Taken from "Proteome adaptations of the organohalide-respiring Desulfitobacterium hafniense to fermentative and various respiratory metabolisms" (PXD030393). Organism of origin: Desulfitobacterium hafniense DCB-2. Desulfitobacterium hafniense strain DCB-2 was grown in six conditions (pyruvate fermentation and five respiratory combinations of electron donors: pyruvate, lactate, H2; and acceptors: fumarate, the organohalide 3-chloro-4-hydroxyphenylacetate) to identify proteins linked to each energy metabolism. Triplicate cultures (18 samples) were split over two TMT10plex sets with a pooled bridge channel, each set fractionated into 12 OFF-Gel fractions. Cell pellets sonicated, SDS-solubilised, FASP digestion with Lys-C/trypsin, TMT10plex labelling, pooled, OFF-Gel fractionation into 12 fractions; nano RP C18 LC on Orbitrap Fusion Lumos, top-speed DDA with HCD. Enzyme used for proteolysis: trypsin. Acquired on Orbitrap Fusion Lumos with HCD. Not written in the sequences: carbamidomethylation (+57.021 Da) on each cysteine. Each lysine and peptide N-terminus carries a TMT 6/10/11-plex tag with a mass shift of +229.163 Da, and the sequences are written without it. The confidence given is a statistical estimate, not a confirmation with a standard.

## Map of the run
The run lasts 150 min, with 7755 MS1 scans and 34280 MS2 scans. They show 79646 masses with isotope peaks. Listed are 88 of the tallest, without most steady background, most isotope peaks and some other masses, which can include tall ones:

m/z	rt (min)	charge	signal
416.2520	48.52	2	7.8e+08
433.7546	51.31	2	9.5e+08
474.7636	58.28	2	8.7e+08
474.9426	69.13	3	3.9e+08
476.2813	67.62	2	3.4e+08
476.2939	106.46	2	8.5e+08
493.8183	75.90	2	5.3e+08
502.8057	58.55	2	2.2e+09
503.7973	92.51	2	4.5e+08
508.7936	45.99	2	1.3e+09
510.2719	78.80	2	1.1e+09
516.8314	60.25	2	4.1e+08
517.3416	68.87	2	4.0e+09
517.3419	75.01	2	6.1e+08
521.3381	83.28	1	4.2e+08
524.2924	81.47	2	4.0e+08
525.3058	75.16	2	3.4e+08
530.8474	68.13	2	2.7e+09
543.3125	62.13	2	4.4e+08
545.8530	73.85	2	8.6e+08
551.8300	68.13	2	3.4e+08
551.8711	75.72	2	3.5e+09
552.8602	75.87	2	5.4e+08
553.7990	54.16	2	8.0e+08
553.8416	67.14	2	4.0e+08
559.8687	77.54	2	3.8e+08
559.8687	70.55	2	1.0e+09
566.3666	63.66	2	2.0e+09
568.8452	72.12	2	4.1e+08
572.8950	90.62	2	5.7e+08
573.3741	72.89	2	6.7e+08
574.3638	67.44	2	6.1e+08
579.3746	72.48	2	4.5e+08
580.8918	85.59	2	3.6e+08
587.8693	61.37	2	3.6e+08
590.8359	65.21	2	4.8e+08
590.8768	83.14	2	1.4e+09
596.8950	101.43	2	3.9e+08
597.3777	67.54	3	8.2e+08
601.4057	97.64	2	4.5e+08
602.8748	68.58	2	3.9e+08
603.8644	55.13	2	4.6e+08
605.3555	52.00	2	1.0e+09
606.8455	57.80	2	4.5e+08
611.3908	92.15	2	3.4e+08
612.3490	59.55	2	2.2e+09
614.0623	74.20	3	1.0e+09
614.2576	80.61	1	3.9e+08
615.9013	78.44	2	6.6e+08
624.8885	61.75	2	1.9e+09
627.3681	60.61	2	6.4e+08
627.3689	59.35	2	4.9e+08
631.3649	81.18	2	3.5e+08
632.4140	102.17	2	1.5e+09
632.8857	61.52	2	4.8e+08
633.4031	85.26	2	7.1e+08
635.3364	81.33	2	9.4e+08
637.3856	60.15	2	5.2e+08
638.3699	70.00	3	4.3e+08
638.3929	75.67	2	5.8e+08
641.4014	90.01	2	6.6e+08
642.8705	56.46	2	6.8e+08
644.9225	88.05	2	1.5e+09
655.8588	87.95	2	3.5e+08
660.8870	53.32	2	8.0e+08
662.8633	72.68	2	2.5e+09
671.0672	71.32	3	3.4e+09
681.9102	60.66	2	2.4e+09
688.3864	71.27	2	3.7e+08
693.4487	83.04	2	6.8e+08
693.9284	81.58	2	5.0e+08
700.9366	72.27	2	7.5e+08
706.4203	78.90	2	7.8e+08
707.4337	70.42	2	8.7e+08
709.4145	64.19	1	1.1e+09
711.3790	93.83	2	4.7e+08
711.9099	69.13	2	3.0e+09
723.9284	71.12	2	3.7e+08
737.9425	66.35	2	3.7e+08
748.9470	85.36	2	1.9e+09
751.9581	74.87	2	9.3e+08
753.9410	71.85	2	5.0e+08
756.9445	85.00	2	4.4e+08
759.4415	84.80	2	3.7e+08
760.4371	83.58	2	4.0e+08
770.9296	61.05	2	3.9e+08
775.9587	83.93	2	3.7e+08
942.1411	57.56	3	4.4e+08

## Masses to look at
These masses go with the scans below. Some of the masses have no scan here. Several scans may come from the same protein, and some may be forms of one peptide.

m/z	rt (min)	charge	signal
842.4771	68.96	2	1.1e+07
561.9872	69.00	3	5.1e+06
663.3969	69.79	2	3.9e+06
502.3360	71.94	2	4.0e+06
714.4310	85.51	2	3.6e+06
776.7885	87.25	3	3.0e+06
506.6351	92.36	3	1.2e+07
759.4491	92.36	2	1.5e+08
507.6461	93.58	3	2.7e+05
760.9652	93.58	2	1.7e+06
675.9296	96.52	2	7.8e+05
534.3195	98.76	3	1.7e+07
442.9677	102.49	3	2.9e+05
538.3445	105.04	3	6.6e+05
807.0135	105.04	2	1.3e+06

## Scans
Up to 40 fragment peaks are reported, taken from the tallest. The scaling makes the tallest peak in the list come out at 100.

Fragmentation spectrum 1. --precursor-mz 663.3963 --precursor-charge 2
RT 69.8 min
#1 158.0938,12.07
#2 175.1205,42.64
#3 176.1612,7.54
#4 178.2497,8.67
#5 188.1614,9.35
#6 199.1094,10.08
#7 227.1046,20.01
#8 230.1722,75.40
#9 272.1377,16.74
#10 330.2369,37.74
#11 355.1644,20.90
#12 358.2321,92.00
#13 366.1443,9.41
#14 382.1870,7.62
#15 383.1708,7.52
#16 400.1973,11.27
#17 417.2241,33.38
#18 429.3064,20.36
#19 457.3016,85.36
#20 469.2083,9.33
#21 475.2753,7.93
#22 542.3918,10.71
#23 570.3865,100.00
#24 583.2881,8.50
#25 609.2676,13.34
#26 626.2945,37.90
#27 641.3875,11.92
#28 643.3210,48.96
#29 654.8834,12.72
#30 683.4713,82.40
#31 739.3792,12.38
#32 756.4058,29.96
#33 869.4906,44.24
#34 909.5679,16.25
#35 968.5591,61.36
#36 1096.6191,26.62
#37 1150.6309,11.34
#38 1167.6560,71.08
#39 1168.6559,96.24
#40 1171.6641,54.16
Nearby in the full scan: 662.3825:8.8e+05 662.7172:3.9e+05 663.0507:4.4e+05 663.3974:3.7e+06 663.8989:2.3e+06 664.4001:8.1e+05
Candidates, best first:
  QVILPEQNR	high, 99%
From: Lon protease (lon, B8FVH1)
Assigned peaks: 175.1205 = y1; 417.2241 = y3; 643.3210 = y5; 756.4058 = y6; 869.4906 = y7; 968.5591 = y8; 358.2321 = b1; 457.3016 = b2; 570.3865 = b3; 683.4713 = b4; 909.5679 = b6; 158.0938 = y1-NH3; 272.1377 = y2-NH3; 400.1973 = y3-NH3; 626.2945 = y5-NH3; 739.3792 = y6-NH3; 330.2369 = a1; 429.3064 = a2; 542.3918 = a3; 654.8834 = precursor-NH3(2+); 199.1094 = int. PE-CO; 227.1046 = int. PE; 355.1644 = int. PEQ; 469.2083 = int. PEQN; 230.1722 = tag ion

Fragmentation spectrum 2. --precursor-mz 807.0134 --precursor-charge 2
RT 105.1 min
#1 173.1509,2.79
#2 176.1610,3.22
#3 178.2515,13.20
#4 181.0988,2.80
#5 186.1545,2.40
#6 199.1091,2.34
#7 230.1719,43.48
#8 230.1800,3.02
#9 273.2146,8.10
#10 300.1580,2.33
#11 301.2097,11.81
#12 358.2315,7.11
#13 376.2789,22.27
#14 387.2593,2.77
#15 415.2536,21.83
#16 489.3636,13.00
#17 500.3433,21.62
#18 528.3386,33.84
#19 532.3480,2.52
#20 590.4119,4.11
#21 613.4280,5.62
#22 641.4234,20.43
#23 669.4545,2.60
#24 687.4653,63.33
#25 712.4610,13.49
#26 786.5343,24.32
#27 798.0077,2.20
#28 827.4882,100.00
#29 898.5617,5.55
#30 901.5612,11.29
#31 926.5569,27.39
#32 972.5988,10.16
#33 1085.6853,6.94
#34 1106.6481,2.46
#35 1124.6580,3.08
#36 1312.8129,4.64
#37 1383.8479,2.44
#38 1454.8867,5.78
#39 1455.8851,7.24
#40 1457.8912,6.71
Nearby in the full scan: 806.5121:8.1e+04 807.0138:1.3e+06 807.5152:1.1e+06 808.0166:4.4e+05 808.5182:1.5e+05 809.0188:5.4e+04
Candidates, best first:
  AGGLLADVPTLK	high, 99%
From: Tricarboxylic transport membrane protein (Dhaf_1971, B8FR96)
Assigned peaks: 376.2789 = y1; 489.3636 = y2; 590.4119 = y3; 687.4653 = y4; 786.5343 = y5; 901.5612 = y6; 972.5988 = y7; 1085.6853 = y8; 1312.8129 = y11; 301.2097 = b1; 358.2315 = b2; 415.2536 = b3; 528.3386 = b4; 641.4234 = b5; 712.4610 = b6; 827.4882 = b7; 926.5569 = b8; 1124.6580 = b10; 669.4545 = y4-H2O; 1106.6481 = b10-H2O; 273.2146 = a1; 387.2593 = a3; 500.3433 = a4; 613.4280 = a5; 898.5617 = a8; 798.0077 = precursor-H2O(2+); 181.0988 = int. PT-H2O; 199.1091 = int. PT; 300.1580 = int. LAD; 230.1719 = tag ion

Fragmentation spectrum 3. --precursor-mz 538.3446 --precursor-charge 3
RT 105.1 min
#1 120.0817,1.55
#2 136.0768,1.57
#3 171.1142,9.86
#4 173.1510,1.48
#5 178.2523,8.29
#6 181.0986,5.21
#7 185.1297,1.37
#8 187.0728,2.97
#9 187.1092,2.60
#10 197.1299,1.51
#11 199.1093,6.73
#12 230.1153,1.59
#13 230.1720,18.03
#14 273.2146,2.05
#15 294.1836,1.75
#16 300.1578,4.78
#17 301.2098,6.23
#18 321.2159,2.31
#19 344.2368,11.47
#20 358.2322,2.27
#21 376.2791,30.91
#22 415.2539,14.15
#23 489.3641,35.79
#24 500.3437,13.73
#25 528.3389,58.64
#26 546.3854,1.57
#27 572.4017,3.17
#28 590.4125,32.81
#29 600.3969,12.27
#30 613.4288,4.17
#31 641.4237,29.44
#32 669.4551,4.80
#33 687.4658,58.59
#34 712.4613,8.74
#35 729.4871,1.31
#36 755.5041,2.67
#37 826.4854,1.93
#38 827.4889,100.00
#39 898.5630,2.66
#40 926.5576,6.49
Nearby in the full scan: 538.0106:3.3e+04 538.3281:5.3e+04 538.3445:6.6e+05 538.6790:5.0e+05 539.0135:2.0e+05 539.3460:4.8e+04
Same neutral mass as scan 2, at another charge and at about the same time. The peaks in common include that scan's b5, b6, b7, b8, y1, y2, y3 and y4.
Candidates, best first:
  AGGLLADVPTLK	high, 99%
From: Tricarboxylic transport membrane protein (Dhaf_1971, B8FR96)
Assigned peaks: 376.2791 = y1; 489.3641 = y2; 590.4125 = y3; 687.4658 = y4; 344.2368 = y4(2+); 301.2098 = b1; 358.2322 = b2; 415.2539 = b3; 528.3389 = b4; 641.4237 = b5; 712.4613 = b6; 827.4889 = b7; 926.5576 = b8; 572.4017 = y3-H2O; 669.4551 = y4-H2O; 273.2146 = a1; 500.3437 = a4; 613.4288 = a5; 898.5630 = a8; 171.1142 = int. GL; 181.0986 = int. PT-H2O; 185.1297 = int. LA; 187.0728 = int. AD; 197.1299 = int. VP; 199.1093 = int. PT; 300.1578 = int. LAD; 230.1720 = tag ion

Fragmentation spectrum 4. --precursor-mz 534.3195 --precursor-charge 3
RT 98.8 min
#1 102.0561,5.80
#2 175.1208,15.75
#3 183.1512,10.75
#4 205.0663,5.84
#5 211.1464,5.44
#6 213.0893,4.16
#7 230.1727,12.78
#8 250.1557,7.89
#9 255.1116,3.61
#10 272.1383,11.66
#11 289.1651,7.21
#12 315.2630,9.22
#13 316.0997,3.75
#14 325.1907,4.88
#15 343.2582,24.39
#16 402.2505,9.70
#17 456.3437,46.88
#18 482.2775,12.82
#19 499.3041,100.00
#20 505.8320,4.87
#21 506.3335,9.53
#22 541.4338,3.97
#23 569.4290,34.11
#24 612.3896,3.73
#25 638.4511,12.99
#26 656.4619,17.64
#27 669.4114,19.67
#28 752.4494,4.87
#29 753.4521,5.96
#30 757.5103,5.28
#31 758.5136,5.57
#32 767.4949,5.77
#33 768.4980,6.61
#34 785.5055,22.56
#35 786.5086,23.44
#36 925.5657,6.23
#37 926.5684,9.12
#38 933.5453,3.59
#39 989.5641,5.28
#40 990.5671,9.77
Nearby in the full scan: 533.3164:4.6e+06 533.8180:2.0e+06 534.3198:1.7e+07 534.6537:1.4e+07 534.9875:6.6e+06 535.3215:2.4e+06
Candidates, best first:
  ILISEM(ox)GLPLNR	high, 99%
From: CO dehydrogenase/acetyl-CoA synthase delta subunit, TIM barrel (Dhaf_2793, B8FX98)
Assigned peaks: 175.1208 = y1; 289.1651 = y2; 402.2505 = y3; 499.3041 = y4; 250.1557 = y4(2+); 612.3896 = y5; 669.4114 = y6; 343.2582 = b1; 456.3437 = b2; 569.4290 = b3; 656.4619 = b4; 785.5055 = b5; 989.5641 = b7; 272.1383 = y2-NH3; 482.2775 = y4-NH3; 752.4494 = y7-CH4SO; 638.4511 = b4-H2O; 767.4949 = b5-H2O; 925.5657 = b7-CH4SO; 315.2630 = a1; 541.4338 = a3; 757.5103 = a5; 183.1512 = int. LP-CO; 205.0663 = int. M(ox)G; 211.1464 = int. LP; 325.1907 = int. PLN; 102.0561 = Imm-E; 230.1727 = tag ion

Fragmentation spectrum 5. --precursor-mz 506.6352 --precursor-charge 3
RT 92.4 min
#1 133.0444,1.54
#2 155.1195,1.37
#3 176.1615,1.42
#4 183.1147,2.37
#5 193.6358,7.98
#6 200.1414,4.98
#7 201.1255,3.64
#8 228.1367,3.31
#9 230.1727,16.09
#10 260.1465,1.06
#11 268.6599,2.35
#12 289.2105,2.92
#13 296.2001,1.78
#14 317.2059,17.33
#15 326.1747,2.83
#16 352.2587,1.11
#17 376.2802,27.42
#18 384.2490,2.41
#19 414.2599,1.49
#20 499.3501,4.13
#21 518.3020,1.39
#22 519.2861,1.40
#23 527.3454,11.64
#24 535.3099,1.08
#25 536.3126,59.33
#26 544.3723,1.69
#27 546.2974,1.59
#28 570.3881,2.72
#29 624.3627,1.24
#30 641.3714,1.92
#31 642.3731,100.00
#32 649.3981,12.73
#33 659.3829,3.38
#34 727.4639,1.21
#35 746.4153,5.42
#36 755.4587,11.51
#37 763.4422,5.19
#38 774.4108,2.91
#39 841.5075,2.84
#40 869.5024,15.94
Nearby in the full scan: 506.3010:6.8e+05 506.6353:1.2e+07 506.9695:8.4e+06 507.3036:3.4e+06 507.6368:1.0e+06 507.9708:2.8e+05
Candidates, best first:
  SPLDINICK	high, 99%
From: CO dehydrogenase/acetyl-CoA synthase delta subunit, TIM barrel (Dhaf_2793, B8FX98)
Assigned peaks: 376.2802 = y1; 536.3126 = y2; 268.6599 = y2(2+); 649.3981 = y3; 763.4422 = y4; 317.2059 = b1; 414.2599 = b2; 527.3454 = b3; 642.3731 = b4; 755.4587 = b5; 869.5024 = b6; 518.3020 = y2-H2O; 519.2861 = y2-NH3; 260.1465 = y2-NH3(2+); 746.4153 = y4-NH3; 624.3627 = b4-H2O; 289.2105 = a1; 499.3501 = a3; 727.4639 = a5; 841.5075 = a6; 200.1414 = int. IN-CO; 228.1367 = int. IN; 326.1747 = int. PLD; 133.0444 = Imm-C(cam); 230.1727 = tag ion

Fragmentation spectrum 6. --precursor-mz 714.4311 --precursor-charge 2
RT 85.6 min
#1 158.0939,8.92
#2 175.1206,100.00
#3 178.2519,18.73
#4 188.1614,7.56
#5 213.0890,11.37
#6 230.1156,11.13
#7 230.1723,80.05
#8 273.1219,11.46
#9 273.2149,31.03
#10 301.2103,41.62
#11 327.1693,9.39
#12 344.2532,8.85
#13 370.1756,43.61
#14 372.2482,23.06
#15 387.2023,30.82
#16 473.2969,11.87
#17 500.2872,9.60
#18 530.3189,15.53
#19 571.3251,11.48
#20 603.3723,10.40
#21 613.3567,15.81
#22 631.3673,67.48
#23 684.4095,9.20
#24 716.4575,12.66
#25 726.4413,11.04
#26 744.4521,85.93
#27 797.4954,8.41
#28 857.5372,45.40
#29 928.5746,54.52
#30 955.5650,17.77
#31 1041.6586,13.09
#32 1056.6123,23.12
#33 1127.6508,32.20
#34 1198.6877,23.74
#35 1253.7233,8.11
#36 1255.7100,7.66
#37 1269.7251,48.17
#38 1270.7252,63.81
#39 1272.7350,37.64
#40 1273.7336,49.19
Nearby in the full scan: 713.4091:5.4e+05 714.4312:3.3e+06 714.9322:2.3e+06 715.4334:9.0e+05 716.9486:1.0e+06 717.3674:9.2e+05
Candidates, best first:
  AATGTIIALPDR	high, 99%
From: Small ribosomal subunit protein uS4 (rpsD, B8G1Z3)
Assigned peaks: 175.1206 = y1; 387.2023 = y3; 500.2872 = y4; 571.3251 = y5; 684.4095 = y6; 797.4954 = y7; 955.5650 = y9; 1056.6123 = y10; 1127.6508 = y11; 301.2103 = b1; 372.2482 = b2; 473.2969 = b3; 530.3189 = b4; 631.3673 = b5; 744.4521 = b6; 857.5372 = b7; 928.5746 = b8; 1041.6586 = b9; 158.0939 = y1-NH3; 273.1219 = y2-NH3; 370.1756 = y3-NH3; 613.3567 = b5-H2O; 726.4413 = b6-H2O; 273.2149 = a1; 344.2532 = a2; 603.3723 = a5; 716.4575 = a6; 213.0890 = int. PD; 230.1156 = int. ATG; 230.1723 = tag ion

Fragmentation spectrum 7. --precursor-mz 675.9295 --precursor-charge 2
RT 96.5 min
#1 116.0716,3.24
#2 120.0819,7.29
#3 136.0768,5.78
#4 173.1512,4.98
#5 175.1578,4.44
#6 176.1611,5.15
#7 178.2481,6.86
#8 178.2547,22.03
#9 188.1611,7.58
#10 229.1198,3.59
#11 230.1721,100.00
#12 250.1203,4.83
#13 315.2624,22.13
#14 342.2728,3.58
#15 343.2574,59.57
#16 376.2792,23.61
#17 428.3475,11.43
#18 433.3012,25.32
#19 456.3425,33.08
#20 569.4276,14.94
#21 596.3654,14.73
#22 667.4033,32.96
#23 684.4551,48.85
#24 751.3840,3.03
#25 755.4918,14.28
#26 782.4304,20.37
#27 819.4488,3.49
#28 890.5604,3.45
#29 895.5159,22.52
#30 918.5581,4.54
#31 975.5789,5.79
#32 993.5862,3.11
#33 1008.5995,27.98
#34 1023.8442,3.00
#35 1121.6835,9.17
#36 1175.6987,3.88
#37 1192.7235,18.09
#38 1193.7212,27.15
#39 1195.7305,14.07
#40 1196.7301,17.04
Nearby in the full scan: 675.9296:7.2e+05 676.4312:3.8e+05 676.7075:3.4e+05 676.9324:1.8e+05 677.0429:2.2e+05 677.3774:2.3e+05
Candidates, best first:
  LILDAYGK	high, 99%
From: TRAP transporter solute receptor, TAXI family (Dhaf_0619, B8FV39)
Assigned peaks: 376.2792 = y1; 433.3012 = y2; 596.3654 = y3; 667.4033 = y4; 782.4304 = y5; 895.5159 = y6; 1008.5995 = y7; 343.2574 = b1; 456.3425 = b2; 569.4276 = b3; 684.4551 = b4; 755.4918 = b5; 918.5581 = b6; 975.5789 = b7; 315.2624 = a1; 428.3475 = a2; 890.5604 = a6; 229.1198 = int. LD; 136.0768 = Imm-Y; 230.1721 = tag ion

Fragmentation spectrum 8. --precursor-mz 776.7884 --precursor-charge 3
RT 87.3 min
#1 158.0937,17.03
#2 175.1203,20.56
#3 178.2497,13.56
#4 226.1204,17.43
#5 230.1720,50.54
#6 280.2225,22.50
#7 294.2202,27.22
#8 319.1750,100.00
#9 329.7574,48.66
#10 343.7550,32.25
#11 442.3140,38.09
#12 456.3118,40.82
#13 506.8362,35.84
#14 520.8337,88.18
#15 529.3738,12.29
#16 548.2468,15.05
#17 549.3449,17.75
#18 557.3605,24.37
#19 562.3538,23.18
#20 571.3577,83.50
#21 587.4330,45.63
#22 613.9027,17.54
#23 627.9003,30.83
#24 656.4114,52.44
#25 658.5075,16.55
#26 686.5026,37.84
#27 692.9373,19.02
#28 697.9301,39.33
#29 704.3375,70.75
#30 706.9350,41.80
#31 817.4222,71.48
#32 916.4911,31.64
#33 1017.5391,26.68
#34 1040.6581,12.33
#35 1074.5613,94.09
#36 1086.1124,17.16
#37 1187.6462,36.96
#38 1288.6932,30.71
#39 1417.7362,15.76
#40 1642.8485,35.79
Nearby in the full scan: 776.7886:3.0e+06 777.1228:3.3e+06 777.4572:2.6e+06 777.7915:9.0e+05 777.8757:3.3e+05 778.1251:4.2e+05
Candidates, best first:
  KVPQETLGTVLGVNDSGR	high, 99%
From: Lon protease (lon, B8FVH1)
Assigned peaks: 175.1203 = y1; 319.1750 = y3; 548.2468 = y5; 704.3375 = y7; 817.4222 = y8; 916.4911 = y9; 1017.5391 = y10; 1074.5613 = y11; 1187.6462 = y12; 1288.6932 = y13; 1417.7362 = y14; 1642.8485 = y16; 587.4330 = b1; 294.2202 = b1(2+); 686.5026 = b2; 343.7550 = b2(2+); 456.3118 = b4(2+); 1040.6581 = b5; 520.8337 = b5(2+); 571.3577 = b6(2+); 627.9003 = b7(2+); 656.4114 = b8(2+); 706.9350 = b9(2+); 158.0937 = y1-NH3; 562.3538 = b6-H2O(2+); 697.9301 = b9-H2O(2+); 658.5075 = a2; 226.1204 = int. PQ; 230.1720 = tag ion

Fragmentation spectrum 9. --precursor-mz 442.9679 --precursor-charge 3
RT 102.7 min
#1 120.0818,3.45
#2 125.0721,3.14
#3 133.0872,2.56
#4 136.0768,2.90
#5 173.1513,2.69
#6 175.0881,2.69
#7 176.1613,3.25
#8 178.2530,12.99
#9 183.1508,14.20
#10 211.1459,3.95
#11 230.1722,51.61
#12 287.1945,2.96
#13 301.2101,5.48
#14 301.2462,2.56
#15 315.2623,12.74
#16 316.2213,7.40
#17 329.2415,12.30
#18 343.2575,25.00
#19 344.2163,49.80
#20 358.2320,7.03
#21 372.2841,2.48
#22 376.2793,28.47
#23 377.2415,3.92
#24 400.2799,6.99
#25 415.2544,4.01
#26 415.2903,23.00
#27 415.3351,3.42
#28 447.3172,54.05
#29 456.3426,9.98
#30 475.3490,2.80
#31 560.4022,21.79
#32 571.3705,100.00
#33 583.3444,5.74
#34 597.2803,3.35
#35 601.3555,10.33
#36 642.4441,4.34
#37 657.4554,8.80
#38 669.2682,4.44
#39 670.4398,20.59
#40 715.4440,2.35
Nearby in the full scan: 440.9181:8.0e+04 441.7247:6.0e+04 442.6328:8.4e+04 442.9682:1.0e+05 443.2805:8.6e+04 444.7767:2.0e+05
Candidates, best first:
  ILDVPLAK	high, 99%
From: Porphobilinogen deaminase (hemC, B8G2M2)
Assigned peaks: 376.2793 = y1; 447.3172 = y2; 560.4022 = y3; 657.4554 = y4; 343.2575 = b1; 456.3426 = b2; 571.3705 = b3; 670.4398 = b4; 315.2623 = a1; 642.4441 = a4; 183.1508 = int. PL-CO; 211.1459 = int. PL; 230.1722 = tag ion

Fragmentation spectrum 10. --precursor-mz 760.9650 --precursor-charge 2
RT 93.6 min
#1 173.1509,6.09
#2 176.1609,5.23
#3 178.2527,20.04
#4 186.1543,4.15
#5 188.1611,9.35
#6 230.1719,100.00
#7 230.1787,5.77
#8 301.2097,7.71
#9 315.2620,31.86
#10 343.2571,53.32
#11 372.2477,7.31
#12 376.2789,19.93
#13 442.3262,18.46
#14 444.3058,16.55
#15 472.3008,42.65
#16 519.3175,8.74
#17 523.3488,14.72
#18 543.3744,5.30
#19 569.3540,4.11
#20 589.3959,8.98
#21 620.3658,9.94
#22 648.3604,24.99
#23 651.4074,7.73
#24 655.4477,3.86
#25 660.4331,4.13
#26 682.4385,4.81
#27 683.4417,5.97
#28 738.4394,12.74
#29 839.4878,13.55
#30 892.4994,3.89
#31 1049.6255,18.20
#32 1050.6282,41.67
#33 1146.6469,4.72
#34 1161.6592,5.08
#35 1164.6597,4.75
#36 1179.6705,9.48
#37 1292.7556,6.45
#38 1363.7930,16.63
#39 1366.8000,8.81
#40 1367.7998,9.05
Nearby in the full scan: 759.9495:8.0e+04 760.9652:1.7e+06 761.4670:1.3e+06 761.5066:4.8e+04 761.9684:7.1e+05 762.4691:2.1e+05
Candidates, best first:
  LEPLTSQFK	high, 99%
From: DEAD/DEAH box helicase domain protein (Dhaf_3073, B8G035)
Assigned peaks: 376.2789 = y1; 523.3488 = y2; 651.4074 = y3; 738.4394 = y4; 839.4878 = y5; 1049.6255 = y7; 343.2571 = b1; 472.3008 = b2; 569.3540 = b3; 682.4385 = b4; 315.2620 = a1; 444.3058 = a2; 230.1719 = tag ion

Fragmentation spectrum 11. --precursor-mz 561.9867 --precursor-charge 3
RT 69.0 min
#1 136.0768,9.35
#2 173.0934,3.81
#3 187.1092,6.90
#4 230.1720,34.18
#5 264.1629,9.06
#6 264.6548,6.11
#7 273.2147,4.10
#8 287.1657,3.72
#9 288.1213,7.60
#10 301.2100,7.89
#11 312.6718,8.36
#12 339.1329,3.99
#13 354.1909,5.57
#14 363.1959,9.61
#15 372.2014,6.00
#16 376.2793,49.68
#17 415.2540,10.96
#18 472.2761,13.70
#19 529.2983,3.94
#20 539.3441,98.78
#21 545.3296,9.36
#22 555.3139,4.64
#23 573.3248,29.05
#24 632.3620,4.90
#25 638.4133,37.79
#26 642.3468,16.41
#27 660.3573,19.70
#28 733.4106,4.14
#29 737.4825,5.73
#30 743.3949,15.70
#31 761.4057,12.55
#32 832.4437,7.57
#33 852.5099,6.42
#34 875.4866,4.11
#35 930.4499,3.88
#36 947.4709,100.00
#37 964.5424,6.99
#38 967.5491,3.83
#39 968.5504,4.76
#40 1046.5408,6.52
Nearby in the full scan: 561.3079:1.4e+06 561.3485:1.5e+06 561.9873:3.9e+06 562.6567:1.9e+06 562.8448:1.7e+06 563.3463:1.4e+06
Candidates, best first:
  ANGTSTADVVYK	high, 99%
From: Prepilin-type N-terminal cleavage/methylation domain-containing protein (Dhaf_3556, B8FQB3)
Assigned peaks: 376.2793 = y1; 539.3441 = y2; 638.4133 = y3; 737.4825 = y4; 852.5099 = y5; 301.2100 = b1; 415.2540 = b2; 472.2761 = b3; 573.3248 = b4; 660.3573 = b5; 761.4057 = b6; 832.4437 = b7; 947.4709 = b8; 1046.5408 = b9; 555.3139 = b4-H2O; 642.3468 = b5-H2O; 743.3949 = b6-H2O; 930.4499 = b8-NH3; 273.2147 = a1; 545.3296 = a4; 632.3620 = a5; 733.4106 = a6; 173.0934 = int. TA; 288.1213 = int. TAD; 136.0768 = Imm-Y; 230.1720 = tag ion

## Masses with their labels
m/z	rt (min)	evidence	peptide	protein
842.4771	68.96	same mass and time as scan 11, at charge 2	ANGTSTADVVYK	Prepilin-type N-terminal cleavage/methylation domain-containing protein (B8FQB3)
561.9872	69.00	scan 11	ANGTSTADVVYK	Prepilin-type N-terminal cleavage/methylation domain-containing protein (B8FQB3)
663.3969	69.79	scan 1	QVILPEQNR	lon
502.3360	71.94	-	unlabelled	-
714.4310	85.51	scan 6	AATGTIIALPDR	rpsD
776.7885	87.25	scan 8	KVPQETLGTVLGVNDSGR	lon
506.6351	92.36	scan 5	SPLDINICK	CO dehydrogenase/acetyl-CoA synthase delta subunit, TIM barrel (B8FX98)
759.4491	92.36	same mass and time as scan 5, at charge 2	SPLDINICK	CO dehydrogenase/acetyl-CoA synthase delta subunit, TIM barrel (B8FX98)
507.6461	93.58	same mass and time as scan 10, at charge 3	LEPLTSQFK	DEAD/DEAH box helicase domain protein (B8G035)
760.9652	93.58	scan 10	LEPLTSQFK	DEAD/DEAH box helicase domain protein (B8G035)
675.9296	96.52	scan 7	LILDAYGK	TRAP transporter solute receptor, TAXI family (B8FV39)
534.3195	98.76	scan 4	ILISEM(ox)GLPLNR	CO dehydrogenase/acetyl-CoA synthase delta subunit, TIM barrel (B8FX98)
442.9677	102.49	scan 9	ILDVPLAK	hemC
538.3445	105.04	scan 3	AGGLLADVPTLK	Tricarboxylic transport membrane protein (B8FR96)
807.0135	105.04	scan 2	AGGLLADVPTLK	Tricarboxylic transport membrane protein (B8FR96)

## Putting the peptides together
- Scans 1 and 8: 2 peptides of Lon protease (lon, B8FVH1). These scans cover residues 144-161 and 730-738 of its 804 residues.
- Scans 4 and 5: 2 peptides of CO dehydrogenase/acetyl-CoA synthase delta subunit, TIM barrel (Dhaf_2793, B8FX98). These scans cover residues 187-195 and 199-210 of its 322 residues.